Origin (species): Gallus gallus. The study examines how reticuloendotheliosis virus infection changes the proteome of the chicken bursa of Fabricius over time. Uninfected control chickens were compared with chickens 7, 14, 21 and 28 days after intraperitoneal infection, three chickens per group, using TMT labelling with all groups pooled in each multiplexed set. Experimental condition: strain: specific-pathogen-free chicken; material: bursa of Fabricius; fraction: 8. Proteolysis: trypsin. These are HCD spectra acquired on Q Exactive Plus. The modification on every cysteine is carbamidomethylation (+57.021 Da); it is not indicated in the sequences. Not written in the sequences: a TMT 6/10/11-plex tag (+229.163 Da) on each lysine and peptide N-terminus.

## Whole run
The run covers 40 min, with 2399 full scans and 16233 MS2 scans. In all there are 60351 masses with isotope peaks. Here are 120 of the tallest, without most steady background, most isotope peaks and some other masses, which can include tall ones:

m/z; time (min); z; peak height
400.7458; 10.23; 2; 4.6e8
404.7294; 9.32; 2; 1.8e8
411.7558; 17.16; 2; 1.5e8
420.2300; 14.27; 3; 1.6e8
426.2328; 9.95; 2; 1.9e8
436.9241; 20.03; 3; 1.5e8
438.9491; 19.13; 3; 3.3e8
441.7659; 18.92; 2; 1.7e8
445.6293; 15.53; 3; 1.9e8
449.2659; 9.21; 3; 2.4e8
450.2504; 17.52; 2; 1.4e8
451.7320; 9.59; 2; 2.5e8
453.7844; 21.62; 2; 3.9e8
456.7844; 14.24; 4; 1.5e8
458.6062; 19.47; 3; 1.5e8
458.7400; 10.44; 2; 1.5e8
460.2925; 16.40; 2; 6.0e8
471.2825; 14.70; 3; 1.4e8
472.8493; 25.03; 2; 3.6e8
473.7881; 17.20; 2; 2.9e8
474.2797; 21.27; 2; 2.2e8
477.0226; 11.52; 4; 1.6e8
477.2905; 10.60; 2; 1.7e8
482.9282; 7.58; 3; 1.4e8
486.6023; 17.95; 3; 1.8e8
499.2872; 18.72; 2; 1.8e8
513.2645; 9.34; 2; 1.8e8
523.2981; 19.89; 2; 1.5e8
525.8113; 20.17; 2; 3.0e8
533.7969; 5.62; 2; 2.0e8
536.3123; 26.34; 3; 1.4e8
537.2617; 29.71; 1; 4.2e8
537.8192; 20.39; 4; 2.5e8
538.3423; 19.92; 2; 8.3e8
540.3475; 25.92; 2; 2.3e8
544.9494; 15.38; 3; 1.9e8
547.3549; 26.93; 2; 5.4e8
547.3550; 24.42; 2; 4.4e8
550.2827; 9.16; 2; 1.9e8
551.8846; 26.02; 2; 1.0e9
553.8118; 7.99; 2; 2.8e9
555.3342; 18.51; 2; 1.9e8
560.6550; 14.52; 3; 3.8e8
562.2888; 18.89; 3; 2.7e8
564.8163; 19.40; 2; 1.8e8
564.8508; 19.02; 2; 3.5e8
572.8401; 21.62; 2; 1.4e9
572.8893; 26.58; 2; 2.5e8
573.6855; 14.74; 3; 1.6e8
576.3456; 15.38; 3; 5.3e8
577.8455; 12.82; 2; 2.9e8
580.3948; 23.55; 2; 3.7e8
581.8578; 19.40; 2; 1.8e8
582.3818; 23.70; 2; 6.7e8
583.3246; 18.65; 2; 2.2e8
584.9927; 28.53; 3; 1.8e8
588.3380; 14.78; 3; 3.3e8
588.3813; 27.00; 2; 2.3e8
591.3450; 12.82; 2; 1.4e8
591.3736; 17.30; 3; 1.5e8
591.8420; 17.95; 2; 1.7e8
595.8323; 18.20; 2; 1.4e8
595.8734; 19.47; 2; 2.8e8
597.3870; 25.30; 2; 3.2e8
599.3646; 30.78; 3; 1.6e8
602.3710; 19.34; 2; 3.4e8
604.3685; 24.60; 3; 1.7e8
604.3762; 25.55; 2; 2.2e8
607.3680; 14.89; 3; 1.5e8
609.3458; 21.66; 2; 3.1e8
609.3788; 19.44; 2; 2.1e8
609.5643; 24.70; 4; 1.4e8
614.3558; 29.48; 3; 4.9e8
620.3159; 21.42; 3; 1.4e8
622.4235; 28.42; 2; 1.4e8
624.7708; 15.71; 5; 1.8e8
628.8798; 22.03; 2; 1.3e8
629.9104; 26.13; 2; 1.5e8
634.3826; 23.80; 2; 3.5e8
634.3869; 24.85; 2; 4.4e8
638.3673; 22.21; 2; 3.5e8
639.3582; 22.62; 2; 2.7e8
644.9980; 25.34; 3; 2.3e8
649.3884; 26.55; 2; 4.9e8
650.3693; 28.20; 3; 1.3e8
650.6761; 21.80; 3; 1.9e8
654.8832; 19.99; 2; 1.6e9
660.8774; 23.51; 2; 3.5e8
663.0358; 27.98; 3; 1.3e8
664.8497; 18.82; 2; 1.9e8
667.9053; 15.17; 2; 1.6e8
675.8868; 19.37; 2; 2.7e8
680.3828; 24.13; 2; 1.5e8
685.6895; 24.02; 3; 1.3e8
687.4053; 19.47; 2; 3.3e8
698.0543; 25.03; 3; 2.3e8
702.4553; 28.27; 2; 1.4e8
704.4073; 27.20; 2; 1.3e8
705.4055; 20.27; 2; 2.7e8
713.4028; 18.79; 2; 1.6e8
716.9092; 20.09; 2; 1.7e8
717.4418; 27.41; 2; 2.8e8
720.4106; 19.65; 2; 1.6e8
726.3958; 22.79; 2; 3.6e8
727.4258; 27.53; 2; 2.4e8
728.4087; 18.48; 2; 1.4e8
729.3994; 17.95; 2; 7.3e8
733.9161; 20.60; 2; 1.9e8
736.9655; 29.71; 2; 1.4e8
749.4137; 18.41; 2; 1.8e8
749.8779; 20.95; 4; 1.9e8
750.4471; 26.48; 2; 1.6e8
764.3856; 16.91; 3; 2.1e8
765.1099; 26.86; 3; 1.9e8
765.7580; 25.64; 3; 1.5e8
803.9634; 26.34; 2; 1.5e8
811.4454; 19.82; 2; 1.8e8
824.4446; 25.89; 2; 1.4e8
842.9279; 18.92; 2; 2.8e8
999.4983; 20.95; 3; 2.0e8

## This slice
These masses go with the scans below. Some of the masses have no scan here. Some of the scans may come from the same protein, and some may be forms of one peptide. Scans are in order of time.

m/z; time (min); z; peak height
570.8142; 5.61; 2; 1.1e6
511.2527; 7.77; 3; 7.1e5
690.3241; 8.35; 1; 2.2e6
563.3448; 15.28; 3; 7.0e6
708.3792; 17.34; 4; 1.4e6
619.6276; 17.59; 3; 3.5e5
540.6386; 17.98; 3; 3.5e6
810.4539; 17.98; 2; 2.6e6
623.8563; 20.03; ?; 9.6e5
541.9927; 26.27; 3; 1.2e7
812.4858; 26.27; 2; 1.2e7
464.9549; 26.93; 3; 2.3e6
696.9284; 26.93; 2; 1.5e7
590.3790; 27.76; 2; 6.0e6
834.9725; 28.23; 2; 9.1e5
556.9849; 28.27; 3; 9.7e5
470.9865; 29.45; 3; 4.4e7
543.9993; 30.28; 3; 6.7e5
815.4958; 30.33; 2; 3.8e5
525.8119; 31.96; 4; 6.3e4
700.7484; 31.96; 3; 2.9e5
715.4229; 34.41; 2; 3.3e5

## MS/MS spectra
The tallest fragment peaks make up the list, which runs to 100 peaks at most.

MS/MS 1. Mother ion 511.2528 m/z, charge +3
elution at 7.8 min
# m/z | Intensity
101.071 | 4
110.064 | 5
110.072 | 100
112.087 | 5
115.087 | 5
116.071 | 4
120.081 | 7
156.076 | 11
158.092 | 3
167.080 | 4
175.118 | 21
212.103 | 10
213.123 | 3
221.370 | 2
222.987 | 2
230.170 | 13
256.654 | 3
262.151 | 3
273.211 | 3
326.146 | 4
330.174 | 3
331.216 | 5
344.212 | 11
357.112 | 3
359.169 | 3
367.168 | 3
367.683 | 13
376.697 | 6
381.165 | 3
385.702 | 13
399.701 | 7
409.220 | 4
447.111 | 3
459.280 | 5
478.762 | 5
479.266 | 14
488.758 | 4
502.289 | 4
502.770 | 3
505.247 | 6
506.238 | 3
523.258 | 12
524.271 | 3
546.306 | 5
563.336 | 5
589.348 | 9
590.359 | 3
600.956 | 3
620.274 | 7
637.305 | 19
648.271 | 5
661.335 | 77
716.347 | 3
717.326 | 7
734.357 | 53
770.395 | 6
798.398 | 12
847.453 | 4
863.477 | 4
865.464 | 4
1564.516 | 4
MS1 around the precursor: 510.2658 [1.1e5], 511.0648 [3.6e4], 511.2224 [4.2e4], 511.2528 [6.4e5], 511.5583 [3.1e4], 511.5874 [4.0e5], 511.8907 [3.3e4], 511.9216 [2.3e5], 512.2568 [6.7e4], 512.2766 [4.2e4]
Peak identities:
175.118: y1 +R
262.151: y2 +S
409.220: y3 +F
523.258: y4 +N
637.305: y5 +N
734.357: y6 +P
367.683: y6++
331.216: b1 +T
459.280: b2 +Q
546.306: b3 +S
661.335: b4 +D
798.398: b5 +H
399.701: b5++
505.247: b7++ +PN
158.092: y1-NH3
506.238: y4-NH3
620.274: y5-NH3
716.347: y6-H2O
717.326: y6-NH3
359.169: y6-NH3++
770.395: a5
212.103: int. PN
326.146: int. PNN
101.071: immonium Q
110.072: immonium H
112.087: immonium R-NH3
120.081: immonium F
230.170: tag ion
Best candidate: TQSDHPNNFSR (near certain, 99%)
Source protein: Zinc finger SWIM-type containing 8 (ZSWIM8, A0A8V0ZIA9)

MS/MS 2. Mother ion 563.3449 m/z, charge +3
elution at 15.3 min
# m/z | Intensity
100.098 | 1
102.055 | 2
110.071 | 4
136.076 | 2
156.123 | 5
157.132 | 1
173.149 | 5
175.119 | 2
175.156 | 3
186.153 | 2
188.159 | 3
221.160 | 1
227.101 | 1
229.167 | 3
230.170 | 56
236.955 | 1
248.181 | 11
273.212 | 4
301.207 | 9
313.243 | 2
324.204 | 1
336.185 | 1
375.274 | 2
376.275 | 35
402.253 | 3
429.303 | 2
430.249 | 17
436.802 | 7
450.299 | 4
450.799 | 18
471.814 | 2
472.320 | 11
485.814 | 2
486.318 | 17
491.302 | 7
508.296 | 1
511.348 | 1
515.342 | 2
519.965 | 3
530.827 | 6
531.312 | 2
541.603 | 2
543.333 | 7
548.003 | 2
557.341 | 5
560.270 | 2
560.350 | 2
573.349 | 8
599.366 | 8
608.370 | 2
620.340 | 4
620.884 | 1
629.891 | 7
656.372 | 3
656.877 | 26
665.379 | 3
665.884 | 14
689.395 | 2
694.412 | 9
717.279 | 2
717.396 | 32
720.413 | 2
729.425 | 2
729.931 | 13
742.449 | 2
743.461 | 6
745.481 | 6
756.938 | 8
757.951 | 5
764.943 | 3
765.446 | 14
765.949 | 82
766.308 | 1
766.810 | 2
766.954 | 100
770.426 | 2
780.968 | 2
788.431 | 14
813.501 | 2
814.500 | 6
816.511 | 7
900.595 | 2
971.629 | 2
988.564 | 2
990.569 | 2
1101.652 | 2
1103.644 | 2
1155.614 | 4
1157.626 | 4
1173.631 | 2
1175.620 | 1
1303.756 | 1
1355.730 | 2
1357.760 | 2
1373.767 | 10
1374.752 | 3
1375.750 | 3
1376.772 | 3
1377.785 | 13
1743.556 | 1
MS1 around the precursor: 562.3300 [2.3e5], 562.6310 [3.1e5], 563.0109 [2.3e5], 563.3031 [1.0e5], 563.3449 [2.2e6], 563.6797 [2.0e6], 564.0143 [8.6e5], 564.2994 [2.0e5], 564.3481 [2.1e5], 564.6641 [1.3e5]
Peak identities:
376.275: y1 +K
491.302: y2 +D
620.340: y3 +E
717.396: y4 +P
788.431: y5 +A
573.349: y6++ +K
629.891: y7++ +I
694.412: y8++ +E
301.207: b1 +A
430.249: b2 +E
543.333: b3 +I
900.595: b4 +K
450.799: b4++
971.629: b5 +A
486.318: b5++
599.366: b7++ +PE
656.877: b8++ +D
770.426: y5-H2O
620.884: y7-H2O++
273.212: a1
402.253: a2
515.342: a3
557.341: p-H2O+++
102.055: immonium E
230.170: tag ion
Best candidate: AEIKAPEDK (near certain, 99%)
Source protein: ATP synthase subunit gamma (ATP5C1, A0A8V0XSQ1)

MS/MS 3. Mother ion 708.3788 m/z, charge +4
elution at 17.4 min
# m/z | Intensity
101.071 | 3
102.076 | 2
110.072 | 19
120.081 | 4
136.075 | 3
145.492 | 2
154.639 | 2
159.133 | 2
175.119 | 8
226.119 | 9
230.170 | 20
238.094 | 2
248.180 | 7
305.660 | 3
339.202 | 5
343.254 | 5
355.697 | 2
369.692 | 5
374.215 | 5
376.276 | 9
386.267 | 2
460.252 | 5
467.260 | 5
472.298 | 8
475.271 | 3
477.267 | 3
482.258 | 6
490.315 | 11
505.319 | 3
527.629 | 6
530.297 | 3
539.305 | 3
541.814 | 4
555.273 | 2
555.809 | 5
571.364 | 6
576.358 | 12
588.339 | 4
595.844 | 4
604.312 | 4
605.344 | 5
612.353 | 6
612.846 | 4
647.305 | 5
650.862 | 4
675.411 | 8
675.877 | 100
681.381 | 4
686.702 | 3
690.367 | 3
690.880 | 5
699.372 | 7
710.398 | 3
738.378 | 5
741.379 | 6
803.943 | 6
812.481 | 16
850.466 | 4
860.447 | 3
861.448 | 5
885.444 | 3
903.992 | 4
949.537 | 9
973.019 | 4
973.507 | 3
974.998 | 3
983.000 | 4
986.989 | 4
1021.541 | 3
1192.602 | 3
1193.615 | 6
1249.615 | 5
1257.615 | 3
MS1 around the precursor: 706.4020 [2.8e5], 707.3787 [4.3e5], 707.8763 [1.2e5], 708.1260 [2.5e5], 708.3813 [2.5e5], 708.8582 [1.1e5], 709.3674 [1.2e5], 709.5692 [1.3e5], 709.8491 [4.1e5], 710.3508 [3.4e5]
Peak identities:
175.119: y1 +R
374.215: y3 +QA
647.305: y6 +TGD
1249.615: y12
803.943: y13++ +K
903.992: y15++ +SL
482.258: b2 +HD
305.660: b3++ +Q
738.378: b4 +Q
369.692: b4++
885.444: b5 +F
555.273: b7++ +HS
690.367: b14+++
101.071: immonium Q
110.072: immonium H
120.081: immonium F
230.170: tag ion
Best candidate: HDQQFHSLKPTSGFITGDQAR picked at isotope +2 (near certain, 99%)
Source protein: Intersectin-1 (ITSN1, A0A8V0YF29)

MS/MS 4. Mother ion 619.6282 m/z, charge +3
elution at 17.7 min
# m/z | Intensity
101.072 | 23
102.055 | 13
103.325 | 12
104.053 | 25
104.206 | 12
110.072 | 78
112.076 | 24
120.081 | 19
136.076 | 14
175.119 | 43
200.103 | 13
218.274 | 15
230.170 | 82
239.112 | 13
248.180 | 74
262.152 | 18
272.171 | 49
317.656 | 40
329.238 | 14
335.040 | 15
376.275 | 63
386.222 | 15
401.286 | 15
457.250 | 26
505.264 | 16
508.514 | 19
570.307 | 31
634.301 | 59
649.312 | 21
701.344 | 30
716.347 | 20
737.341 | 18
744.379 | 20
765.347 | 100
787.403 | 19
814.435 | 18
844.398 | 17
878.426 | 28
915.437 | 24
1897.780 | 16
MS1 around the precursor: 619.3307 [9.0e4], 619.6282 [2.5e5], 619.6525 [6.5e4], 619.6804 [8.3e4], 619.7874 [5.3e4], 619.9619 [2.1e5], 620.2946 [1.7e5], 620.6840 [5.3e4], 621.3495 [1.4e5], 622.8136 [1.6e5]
Peak identities:
175.119: y1 +R
649.312: y5
505.264: b2 +M(+15.99)Q
634.301: b3 +E
765.347: b4 +M
878.426: b5 +I
457.250: y4-CH4SO
716.347: y6-CH4SO
570.307: b3-CH4SO
701.344: b4-CH4SO
814.435: b5-CH4SO
101.072: immonium Q
102.055: immonium E
104.053: immonium M
230.170: tag ion
Best candidate: M(+15.99)QEMIAQMQAQM(+15.99)R (very likely, 90%); else M(+15.99)QEMIAQM(+15.99)QAQMR (long shot, 5%)
These differ only in where the modification sits.
Source protein: Septin-2 (SEPTIN2, Q5ZMH1)

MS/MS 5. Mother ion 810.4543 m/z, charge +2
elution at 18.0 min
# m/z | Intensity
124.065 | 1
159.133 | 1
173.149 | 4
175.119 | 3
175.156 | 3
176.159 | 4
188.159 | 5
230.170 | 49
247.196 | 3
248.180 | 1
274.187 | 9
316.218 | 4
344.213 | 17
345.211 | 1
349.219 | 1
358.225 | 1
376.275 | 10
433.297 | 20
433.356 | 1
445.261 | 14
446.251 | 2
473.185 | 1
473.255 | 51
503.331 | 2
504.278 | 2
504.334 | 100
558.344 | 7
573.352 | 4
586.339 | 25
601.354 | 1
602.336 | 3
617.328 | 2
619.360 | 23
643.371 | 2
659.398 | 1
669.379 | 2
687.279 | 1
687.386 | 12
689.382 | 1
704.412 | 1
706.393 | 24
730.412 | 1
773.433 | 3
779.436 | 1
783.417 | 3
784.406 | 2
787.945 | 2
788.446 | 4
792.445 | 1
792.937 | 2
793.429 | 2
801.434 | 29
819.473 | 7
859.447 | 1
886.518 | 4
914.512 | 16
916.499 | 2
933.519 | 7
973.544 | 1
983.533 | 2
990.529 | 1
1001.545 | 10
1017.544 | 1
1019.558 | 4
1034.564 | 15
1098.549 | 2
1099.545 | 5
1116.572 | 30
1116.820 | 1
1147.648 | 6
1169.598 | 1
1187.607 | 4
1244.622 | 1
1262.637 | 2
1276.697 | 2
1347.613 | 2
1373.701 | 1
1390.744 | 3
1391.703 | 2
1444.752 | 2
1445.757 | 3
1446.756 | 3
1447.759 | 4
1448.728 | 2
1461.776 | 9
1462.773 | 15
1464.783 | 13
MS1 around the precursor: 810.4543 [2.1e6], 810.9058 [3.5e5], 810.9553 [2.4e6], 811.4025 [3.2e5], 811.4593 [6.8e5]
Peak identities:
376.275: y1 +K
433.297: y2 +G
504.334: y3 +A
619.360: y4 +N(+0.98)
706.393: y5 +S
819.473: y6 +L
933.519: y7 +N
1034.564: y8 +T
1147.648: y9 +I
1276.697: y10 +E
344.213: b1 +N
473.255: b2 +E
586.339: b3 +I
687.386: b4 +T
801.434: b5 +N
914.512: b6 +L
1001.545: b7 +S
1116.572: b8 +N(+0.98)
1187.607: b9 +A
1244.622: b10 +G
601.354: y4-H2O
602.336: y4-NH3
916.499: y7-NH3
1017.544: y8-NH3
669.379: b4-H2O
783.417: b5-H2O
784.406: b5-NH3
983.533: b7-H2O
1099.545: b8-NH3
1169.598: b9-H2O
316.218: a1
445.261: a2
558.344: a3
773.433: a5
886.518: a6
973.544: a7
230.170: tag ion
Best candidate: NEITNLSN(+0.98)AGK (near certain, 99%)
Source protein: ATP synthase subunit gamma (ATP5C1, A0A8V0XSQ1)

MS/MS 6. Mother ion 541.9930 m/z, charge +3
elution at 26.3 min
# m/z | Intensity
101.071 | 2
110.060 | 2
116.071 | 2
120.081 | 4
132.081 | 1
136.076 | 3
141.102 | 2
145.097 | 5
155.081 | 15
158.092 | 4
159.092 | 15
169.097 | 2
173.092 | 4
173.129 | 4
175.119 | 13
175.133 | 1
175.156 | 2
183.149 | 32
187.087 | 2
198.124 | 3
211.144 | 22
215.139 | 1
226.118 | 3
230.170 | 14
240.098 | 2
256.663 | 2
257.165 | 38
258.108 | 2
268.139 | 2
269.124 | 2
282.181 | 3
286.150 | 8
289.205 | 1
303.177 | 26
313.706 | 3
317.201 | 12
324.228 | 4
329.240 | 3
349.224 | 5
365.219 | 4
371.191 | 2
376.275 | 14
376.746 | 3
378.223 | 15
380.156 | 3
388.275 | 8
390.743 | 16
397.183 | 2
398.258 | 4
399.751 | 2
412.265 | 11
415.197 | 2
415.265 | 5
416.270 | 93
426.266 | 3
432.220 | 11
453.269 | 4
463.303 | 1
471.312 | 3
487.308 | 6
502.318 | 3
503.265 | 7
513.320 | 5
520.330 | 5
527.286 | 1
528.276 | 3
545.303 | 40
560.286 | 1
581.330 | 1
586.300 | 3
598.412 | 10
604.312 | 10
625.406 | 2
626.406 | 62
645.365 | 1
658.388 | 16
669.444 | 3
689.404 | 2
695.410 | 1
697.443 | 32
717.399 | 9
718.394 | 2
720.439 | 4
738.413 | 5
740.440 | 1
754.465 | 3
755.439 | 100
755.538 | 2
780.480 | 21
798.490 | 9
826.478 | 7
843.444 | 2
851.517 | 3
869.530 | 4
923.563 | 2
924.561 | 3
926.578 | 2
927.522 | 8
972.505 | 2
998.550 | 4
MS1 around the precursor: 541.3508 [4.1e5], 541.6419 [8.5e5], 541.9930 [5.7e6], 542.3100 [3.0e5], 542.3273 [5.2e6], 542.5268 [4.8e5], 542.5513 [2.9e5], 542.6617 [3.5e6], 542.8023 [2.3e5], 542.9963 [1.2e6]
Peak identities:
175.119: y1 +R
303.177: y2 +Q
432.220: y3 +E
545.303: y4 +I
658.388: y5 +I
755.439: y6 +P
378.223: y6++
826.478: y7 +A
927.522: y8 +T
998.550: y9 +A
317.201: b1 +S
416.270: b2 +V
513.320: b3 +P
626.406: b4 +L
697.443: b5 +A
798.490: b6 +T
869.530: b7 +A
158.092: y1-NH3
286.150: y2-NH3
415.197: y3-NH3
528.276: y4-NH3
738.413: y6-NH3
398.258: b2-H2O
780.480: b6-H2O
851.517: b7-H2O
289.205: a1
388.275: a2
598.412: a4
669.444: a5
141.102: int. AP-CO
145.097: int. AT-CO
155.081: int. AT-H2O
169.097: int. AP
173.092: int. AT
183.149: int. PL-CO
211.144: int. PL
240.098: int. EQ-H2O
258.108: int. EQ
282.181: int. PLA
324.228: int. PII
371.191: int. IEQ
453.269: int. PIIE
581.330: int. PIIEQ
101.071: immonium Q
230.170: tag ion
Best candidate: SVPLATAPIIEQR (near certain, 99%)
Source protein: Coatomer subunit gamma (RCJMB04_3p13, Q5F402)

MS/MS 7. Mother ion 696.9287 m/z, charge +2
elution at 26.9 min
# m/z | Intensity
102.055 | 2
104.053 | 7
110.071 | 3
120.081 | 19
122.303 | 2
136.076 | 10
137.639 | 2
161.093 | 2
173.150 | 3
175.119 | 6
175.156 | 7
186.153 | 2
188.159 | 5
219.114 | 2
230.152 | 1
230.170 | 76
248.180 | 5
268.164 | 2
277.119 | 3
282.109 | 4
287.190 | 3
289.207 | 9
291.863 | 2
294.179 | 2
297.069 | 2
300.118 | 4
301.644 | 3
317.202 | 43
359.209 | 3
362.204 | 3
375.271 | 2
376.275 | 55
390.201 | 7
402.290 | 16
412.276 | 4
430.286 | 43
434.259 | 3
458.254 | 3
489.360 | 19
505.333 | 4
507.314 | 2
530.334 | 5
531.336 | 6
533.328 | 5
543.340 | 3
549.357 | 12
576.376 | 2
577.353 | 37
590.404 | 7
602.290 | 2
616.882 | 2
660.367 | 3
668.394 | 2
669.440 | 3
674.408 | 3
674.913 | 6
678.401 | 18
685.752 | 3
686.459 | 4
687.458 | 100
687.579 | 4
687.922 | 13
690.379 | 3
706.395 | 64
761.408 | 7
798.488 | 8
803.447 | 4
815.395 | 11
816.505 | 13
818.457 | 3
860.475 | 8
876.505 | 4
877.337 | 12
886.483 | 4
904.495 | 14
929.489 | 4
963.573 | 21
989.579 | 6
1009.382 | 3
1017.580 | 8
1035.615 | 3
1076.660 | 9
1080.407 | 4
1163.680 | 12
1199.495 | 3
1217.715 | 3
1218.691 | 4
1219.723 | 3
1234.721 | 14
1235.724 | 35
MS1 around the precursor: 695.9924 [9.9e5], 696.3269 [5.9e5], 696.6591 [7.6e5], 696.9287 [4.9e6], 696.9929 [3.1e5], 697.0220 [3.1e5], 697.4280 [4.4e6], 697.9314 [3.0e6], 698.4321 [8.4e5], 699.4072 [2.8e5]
Peak identities:
376.275: y1 +K
489.360: y2 +I
590.404: y3 +T
687.458: y4 +P
816.505: y5 +E
963.573: y6 +F
1076.660: y7 +L
317.202: b1 +S
430.286: b2 +L
577.353: b3 +F
706.395: b4 +E
803.447: b5 +P
904.495: b6 +T
1017.580: b7 +I
798.488: y5-H2O
412.276: b2-H2O
886.483: b6-H2O
289.207: a1
402.290: a2
549.357: a3
678.401: a4
876.505: a6
989.579: a7
687.922: p-H2O++
277.119: int. FE
390.201: int. LFE
102.055: immonium E
120.081: immonium F
230.170: tag ion
Best candidate: SLFEPTIK (near certain, 99%)
Source protein: Glutathione hydrolase (GGT5, A0A8V1AD56)

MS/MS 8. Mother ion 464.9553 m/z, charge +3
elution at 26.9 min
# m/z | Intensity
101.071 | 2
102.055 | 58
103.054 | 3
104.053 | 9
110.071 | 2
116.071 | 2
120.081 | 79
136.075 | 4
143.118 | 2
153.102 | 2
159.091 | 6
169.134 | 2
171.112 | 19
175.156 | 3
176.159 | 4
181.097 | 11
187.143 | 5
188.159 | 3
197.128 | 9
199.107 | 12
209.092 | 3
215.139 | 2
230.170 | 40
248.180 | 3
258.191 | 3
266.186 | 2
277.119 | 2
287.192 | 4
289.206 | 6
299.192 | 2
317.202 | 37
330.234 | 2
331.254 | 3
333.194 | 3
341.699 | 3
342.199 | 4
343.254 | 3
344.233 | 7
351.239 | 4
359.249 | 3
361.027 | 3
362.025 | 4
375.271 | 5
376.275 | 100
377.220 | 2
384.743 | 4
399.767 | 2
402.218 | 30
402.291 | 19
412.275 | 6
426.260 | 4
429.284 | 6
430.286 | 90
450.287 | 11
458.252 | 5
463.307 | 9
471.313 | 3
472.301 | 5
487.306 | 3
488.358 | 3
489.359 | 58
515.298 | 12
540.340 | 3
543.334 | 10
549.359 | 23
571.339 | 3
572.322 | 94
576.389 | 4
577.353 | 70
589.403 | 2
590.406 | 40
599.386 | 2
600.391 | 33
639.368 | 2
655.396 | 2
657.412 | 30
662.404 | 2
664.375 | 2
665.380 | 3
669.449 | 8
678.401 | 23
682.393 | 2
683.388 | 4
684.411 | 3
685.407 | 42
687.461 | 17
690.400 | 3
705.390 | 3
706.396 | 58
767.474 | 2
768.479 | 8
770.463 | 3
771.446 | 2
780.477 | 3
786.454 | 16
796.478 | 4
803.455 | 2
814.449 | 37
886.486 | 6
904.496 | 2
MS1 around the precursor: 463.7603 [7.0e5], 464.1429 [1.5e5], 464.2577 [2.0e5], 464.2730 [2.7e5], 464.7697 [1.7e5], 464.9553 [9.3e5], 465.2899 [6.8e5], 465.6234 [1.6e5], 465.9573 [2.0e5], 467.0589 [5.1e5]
The same neutral mass as scan 7, in a different charge state and at about the same time. Shared peaks include scan 7's b3, b4, b5, b6, y1, y2, y3 and y4.
Peak identities:
376.275: y1 +K
489.359: y2 +I
590.406: y3 +T
687.461: y4 +P
344.233: y4++
317.202: b1 +S
430.286: b2 +L
577.353: b3 +F
706.396: b4 +E
803.455: b5 +P
904.496: b6 +T
359.249: y1-NH3
287.192: y3-NH3++
669.449: y4-H2O
412.275: b2-H2O
886.486: b6-H2O
289.206: a1
402.291: a2
549.359: a3
678.401: a4
171.112: int. PT-CO
181.097: int. PT-H2O
187.143: int. TI-CO
197.128: int. TI-H2O
199.107: int. PT
215.139: int. TI
277.119: int. FE
102.055: immonium E
120.081: immonium F
230.170: tag ion
Best candidate: SLFEPTIK (near certain, 99%)
Source protein: Glutathione hydrolase (GGT5, A0A8V1AD56)

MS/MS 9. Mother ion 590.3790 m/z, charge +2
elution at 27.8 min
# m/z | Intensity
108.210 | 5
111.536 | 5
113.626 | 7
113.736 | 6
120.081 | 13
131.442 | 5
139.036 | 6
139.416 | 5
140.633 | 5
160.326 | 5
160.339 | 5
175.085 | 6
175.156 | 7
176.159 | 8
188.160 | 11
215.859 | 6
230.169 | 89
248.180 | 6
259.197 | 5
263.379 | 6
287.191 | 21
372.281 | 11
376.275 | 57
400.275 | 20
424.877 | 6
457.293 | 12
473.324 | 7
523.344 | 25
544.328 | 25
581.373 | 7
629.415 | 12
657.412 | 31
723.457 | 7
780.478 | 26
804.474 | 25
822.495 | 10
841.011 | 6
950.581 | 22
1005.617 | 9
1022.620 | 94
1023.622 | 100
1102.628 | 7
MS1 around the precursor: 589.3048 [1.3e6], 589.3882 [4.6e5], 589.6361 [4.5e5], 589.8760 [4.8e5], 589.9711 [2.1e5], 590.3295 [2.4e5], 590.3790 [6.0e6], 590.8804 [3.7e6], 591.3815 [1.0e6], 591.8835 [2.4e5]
Peak identities:
376.275: y1 +K
523.344: y2 +F
723.457: y4 +SL
780.478: y5 +G
287.191: b1 +G
400.275: b2 +L
457.293: b3 +G
544.328: b4 +S
657.412: b5 +L
804.474: b6 +F
259.197: a1
372.281: a2
629.415: a5
581.373: p-H2O++
120.081: immonium F
230.169: tag ion
Best candidate: GLGSLFK (very likely, 85%)
Source protein: Coatomer subunit gamma (RCJMB04_3p13, Q5F402)

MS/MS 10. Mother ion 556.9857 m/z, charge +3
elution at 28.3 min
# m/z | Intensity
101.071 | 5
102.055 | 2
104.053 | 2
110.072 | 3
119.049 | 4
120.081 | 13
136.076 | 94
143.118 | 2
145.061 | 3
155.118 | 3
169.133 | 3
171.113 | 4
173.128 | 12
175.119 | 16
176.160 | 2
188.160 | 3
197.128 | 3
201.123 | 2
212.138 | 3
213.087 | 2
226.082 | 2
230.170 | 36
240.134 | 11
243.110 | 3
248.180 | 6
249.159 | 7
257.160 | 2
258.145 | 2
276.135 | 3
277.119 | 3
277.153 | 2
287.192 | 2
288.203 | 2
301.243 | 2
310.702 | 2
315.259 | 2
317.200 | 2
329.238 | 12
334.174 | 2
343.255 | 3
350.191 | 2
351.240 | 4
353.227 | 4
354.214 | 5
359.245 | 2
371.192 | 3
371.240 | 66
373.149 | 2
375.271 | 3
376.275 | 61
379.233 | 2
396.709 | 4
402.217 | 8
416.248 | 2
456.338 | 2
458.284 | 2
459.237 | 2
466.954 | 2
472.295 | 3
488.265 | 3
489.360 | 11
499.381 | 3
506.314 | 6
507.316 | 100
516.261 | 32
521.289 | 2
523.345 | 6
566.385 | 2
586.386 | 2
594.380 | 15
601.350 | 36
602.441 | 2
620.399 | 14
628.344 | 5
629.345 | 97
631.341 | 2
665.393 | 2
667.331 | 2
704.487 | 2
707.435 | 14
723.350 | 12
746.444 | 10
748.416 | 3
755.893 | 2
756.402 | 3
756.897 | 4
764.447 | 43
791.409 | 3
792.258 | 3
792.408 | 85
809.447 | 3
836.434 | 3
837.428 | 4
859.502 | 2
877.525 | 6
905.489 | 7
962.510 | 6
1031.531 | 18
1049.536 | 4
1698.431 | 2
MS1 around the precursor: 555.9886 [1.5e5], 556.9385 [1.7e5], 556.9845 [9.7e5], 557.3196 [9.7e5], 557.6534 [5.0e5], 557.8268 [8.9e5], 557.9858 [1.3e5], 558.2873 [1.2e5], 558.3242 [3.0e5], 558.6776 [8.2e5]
Peak identities:
376.275: y1 +K
507.316: y2 +M
620.399: y3 +I
310.702: y3++
707.435: y4 +S
354.214: y4++
764.447: y5 +G
877.525: y6 +I
287.192: b1 +G
402.217: b2 +D
459.237: b3 +G
516.261: b4 +G
629.345: b5 +I
792.408: b6 +Y
905.489: b7 +I
962.510: b8 +G
1049.536: b9 +S
359.245: y1-NH3
746.444: y5-H2O
1031.531: b9-H2O
488.265: a4
601.350: a5
143.118: int. GI-CO
145.061: int. GS
171.113: int. GI
173.128: int. SI-CO
201.123: int. SI
240.134: int. IGS-H2O
249.159: int. IY-CO
258.145: int. IGS
277.153: int. IY
334.174: int. GIY
104.053: immonium M
136.076: immonium Y
230.170: tag ion
Best candidate: GDGGIYIGSIMK (near certain, 99%)
Source protein: Dishevelled segment polarity protein 2 (DVL2, A0A8V0Z2Y5)

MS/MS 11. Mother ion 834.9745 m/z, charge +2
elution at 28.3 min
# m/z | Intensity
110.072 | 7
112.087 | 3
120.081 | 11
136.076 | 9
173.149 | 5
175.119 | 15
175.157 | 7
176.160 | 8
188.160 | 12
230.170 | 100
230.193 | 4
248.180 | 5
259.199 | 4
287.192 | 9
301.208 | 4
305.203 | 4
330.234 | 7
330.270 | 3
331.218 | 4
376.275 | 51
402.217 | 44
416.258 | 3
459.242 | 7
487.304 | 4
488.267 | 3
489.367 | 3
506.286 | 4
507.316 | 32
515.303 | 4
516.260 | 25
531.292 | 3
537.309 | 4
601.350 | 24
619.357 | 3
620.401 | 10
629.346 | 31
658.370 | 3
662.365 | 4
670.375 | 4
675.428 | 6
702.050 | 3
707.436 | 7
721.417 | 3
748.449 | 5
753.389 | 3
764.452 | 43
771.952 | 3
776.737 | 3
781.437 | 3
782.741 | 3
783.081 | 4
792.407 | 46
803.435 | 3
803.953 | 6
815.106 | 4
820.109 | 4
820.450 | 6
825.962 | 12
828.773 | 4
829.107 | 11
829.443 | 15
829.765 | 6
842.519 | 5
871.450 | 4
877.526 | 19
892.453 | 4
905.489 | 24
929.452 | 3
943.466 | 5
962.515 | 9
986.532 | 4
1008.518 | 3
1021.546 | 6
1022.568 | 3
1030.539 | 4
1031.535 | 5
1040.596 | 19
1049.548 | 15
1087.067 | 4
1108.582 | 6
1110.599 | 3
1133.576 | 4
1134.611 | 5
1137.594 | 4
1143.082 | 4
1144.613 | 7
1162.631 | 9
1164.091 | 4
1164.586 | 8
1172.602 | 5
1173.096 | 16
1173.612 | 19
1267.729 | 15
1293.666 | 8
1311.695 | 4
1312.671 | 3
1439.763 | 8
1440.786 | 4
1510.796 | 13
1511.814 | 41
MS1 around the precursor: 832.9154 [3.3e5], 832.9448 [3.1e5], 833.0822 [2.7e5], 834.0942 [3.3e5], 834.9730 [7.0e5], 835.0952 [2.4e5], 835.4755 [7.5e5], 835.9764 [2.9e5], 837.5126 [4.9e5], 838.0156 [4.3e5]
The same neutral mass as scan 10, at another charge and at about the same time. The peaks in common include scan 10's b8, b9, y1, y2, y3, y4, y5 and y6.
Peak identities:
376.275: y1 +K
507.316: y2 +M
620.401: y3 +I
707.436: y4 +S
764.452: y5 +G
877.526: y6 +I
1040.596: y7 +Y
1267.729: y10 +GGI
287.192: b1 +G
402.217: b2 +D
459.242: b3 +G
516.260: b4 +G
629.346: b5 +I
792.407: b6 +Y
905.489: b7 +I
962.515: b8 +G
1049.548: b9 +S
1162.631: b10 +I
1293.666: b11 +M
1031.535: b9-H2O
1144.613: b10-H2O
259.199: a1
488.267: a4
601.350: a5
1021.546: a9
825.962: p-H2O++
136.076: immonium Y
230.170: tag ion
Best candidate: GDGGIYIGSIMK (near certain, 99%)
Source protein: Dishevelled segment polarity protein 2 (DVL2, A0A8V0Z2Y5)

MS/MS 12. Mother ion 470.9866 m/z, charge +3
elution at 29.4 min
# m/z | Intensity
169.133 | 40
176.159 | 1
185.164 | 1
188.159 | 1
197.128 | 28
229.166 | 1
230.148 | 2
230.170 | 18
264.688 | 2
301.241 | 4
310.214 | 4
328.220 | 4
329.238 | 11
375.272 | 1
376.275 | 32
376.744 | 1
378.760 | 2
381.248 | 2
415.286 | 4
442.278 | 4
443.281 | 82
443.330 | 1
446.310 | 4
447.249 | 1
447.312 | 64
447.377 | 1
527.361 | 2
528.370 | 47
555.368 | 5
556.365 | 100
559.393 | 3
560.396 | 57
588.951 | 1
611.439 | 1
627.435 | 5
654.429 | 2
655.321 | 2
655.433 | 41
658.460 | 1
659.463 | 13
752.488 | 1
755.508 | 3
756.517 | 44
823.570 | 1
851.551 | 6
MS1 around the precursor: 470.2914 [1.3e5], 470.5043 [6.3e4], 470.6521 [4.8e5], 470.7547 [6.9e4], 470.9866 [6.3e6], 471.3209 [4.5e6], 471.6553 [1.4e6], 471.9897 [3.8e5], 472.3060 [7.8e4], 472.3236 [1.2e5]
Peak identities:
376.275: y1 +K
447.312: y2 +A
560.396: y3 +I
659.463: y4 +V
756.517: y5 +P
378.760: y5++
329.238: b1 +V
443.281: b2 +N
556.365: b3 +I
655.433: b4 +V
752.488: b5 +P
851.551: b6 +V
301.241: a1
415.286: a2
528.370: a3
627.435: a4
169.133: int. VP-CO
197.128: int. VP
310.214: int. IVP
381.248: int. PVIA
230.170: tag ion
Best candidate: VNIVPVIAK (toss-up, 60%); else VNIVPVLAK (toss-up, 40%)
I/L variants: identical fragment masses.
Source protein: Septin-2 (SEPTIN2, Q5ZMH1)

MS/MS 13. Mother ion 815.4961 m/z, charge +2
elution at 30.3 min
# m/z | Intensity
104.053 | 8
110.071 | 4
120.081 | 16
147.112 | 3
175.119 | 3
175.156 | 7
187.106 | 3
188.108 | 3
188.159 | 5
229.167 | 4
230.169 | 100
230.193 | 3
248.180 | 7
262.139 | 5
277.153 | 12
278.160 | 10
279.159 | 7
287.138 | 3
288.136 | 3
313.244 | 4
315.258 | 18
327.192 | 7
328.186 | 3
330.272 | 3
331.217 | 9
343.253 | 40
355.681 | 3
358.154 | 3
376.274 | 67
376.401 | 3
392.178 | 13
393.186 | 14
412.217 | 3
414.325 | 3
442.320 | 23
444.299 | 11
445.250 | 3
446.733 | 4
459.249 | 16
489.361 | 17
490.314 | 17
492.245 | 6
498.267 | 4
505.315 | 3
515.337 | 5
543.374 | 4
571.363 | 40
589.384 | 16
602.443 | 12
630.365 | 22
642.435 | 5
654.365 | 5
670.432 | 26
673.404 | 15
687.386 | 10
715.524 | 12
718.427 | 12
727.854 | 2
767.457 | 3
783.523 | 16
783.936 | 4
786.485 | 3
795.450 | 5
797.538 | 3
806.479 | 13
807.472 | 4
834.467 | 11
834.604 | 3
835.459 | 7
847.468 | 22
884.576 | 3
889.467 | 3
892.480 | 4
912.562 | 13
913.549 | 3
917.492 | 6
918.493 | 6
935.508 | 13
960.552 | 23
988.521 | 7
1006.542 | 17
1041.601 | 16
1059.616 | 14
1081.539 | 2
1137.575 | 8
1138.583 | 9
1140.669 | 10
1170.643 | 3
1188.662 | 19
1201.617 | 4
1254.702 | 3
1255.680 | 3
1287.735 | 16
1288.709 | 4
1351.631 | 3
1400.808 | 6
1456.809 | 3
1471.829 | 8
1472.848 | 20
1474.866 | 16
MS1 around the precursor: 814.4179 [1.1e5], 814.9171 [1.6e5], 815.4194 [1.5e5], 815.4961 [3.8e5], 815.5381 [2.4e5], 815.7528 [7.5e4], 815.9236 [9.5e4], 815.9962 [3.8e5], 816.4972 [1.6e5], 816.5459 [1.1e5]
Peak identities:
376.274: y1 +K
490.314: y2 +N
589.384: y3 +V
718.427: y4 +E
847.468: y5 +E
960.552: y6 +I
1059.616: y7 +V
1188.662: y8 +E
1287.735: y9 +V
343.253: b1 +L
442.320: b2 +V
571.363: b3 +E
670.432: b4 +V
783.523: b5 +I
912.562: b6 +E
1041.601: b7 +E
1140.669: b8 +V
1254.702: b9 +N
1170.643: y8-H2O
315.258: a1
414.325: a2
543.374: a3
642.435: a4
806.479: p-H2O++
328.186: int. VEV
230.169: tag ion
Best candidate: LVEVIEEVNK (near certain, 99%)
Source protein: Shootin-1 (SHTN1, A0A8V0ZT01)

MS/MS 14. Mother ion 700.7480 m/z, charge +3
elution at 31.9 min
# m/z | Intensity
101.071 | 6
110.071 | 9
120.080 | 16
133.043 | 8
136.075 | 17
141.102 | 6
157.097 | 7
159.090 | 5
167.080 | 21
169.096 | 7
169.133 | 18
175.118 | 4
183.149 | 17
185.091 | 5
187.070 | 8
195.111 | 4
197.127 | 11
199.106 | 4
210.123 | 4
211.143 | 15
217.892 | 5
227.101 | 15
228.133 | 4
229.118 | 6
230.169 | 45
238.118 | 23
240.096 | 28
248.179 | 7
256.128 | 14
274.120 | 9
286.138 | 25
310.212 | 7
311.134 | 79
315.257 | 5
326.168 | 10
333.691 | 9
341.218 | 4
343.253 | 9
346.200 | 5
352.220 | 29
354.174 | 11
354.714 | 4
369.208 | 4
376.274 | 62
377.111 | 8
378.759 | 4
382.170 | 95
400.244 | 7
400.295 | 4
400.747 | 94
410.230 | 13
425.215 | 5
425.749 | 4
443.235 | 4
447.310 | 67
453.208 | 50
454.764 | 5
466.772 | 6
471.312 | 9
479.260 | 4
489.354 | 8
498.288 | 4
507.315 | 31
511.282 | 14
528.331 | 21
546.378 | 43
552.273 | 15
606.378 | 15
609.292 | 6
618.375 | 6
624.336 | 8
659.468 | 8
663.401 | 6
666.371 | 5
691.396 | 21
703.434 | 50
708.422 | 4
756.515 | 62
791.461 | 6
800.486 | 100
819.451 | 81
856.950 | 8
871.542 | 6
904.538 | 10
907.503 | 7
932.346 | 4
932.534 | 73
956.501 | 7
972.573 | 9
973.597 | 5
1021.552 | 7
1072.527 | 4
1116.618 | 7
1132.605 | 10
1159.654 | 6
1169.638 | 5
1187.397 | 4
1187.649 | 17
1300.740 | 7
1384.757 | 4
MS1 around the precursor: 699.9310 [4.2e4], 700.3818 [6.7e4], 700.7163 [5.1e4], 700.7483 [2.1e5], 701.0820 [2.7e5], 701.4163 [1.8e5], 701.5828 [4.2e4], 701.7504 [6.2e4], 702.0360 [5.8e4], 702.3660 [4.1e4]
Peak identities:
376.274: y1 +K
507.315: y2 +M
606.378: y3 +V
703.434: y4 +P
352.220: y4++
800.486: y5 +P
400.747: y5++
343.253: b1 +L
471.312: b2 +Q
528.331: b3 +G
691.396: b4 +Y
819.451: b5 +Q
932.534: b6 +L
1116.618: b8 +PS
1187.649: b9 +A
1300.740: b10 +L
1169.638: b9-H2O
315.257: a1
663.401: a4
791.461: a5
904.538: a6
1159.654: a9
238.118: int. PSA-H2O
256.128: int. PSA
101.071: immonium Q
136.075: immonium Y
230.169: tag ion
Best candidate: LQGYQLPSALPPVMK (near certain, 99%)
Source protein: Intersectin-1 (ITSN1, A0A8V0YF29)

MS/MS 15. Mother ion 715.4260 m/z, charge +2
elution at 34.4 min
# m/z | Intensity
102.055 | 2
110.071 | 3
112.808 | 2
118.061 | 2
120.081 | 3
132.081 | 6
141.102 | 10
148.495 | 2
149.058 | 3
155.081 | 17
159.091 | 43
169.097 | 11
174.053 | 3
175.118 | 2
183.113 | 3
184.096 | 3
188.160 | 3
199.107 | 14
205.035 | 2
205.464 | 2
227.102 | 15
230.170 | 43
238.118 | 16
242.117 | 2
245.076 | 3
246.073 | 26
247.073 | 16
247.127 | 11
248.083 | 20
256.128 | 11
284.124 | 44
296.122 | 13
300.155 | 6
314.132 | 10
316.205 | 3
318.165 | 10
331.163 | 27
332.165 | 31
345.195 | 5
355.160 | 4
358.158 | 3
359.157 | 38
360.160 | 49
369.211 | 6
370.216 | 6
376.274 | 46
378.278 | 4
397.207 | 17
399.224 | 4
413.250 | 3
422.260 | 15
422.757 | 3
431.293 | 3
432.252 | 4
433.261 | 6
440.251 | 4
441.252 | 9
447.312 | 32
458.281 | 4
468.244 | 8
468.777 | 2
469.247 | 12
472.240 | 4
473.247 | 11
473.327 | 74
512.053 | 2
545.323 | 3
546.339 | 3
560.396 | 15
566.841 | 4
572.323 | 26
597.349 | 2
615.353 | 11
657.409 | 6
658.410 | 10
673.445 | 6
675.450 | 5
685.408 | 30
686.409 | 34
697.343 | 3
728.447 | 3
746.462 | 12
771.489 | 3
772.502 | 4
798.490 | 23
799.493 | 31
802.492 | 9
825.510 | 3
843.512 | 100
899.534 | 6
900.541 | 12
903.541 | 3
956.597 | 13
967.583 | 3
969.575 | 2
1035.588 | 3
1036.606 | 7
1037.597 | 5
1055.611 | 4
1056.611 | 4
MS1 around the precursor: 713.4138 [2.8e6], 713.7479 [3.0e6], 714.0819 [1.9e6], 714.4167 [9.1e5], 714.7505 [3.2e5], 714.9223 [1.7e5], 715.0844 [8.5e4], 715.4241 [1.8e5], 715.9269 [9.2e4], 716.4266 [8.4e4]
Peak identities: none made
Best candidate: unassigned

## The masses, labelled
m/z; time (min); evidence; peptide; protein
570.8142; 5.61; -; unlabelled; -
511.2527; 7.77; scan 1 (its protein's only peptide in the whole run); TQSDHPNNFSR; ZSWIM8 (rests on one peptide)
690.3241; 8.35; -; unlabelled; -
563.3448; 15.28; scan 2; AEIKAPEDK; ATP5C1
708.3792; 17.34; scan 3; HDQQFHSLKPTSGFITGDQAR picked at isotope +2; ITSN1
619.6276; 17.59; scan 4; M(+15.99)QEMIAQMQAQM(+15.99)R (site uncertain); SEPTIN2
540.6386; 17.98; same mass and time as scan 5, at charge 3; NEITNLSN(+0.98)AGK; ATP5C1
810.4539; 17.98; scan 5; NEITNLSN(+0.98)AGK; ATP5C1
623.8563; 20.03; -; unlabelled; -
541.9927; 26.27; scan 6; SVPLATAPIIEQR; Coatomer subunit gamma (Q5F402)
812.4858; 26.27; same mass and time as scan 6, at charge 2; SVPLATAPIIEQR; Coatomer subunit gamma (Q5F402)
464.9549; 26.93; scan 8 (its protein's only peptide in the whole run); SLFEPTIK; GGT5 (rests on one peptide)
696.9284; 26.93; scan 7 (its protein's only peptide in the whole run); SLFEPTIK; GGT5 (rests on one peptide)
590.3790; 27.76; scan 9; GLGSLFK; Coatomer subunit gamma (Q5F402)
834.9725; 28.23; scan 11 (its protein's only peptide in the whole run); GDGGIYIGSIMK; DVL2 (rests on one peptide)
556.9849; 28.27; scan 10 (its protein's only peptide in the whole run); GDGGIYIGSIMK; DVL2 (rests on one peptide)
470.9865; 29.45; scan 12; VNIVPVIAK (I or L uncertain); SEPTIN2
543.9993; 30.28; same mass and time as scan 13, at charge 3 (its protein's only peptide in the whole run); LVEVIEEVNK; SHTN1 (rests on one peptide)
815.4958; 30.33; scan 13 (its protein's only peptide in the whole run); LVEVIEEVNK; SHTN1 (rests on one peptide)
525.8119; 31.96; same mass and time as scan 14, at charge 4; LQGYQLPSALPPVMK; ITSN1
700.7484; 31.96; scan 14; LQGYQLPSALPPVMK; ITSN1
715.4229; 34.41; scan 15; unlabelled; -

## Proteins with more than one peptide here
- Scans 2 and 5: 2 peptides of ATP synthase subunit gamma (ATP5C1, A0A8V0XSQ1). These scans cover residues 82-90 and 118-128 of its 300 residues.
- Scans 3 and 14: 2 peptides of Intersectin-1 (ITSN1, A0A8V0YF29). These scans cover residues 5-25 and 69-83 of its 1674 residues.
- Scans 4 and 12: 2 peptides of Septin-2 (SEPTIN2, Q5ZMH1). These scans cover residues 174-182 and 331-343 of its 349 residues.
- Scans 6 and 9: 2 peptides of Coatomer subunit gamma (RCJMB04_3p13, Q5F402). These scans cover residues 578-590 and 625-631 of its 874 residues.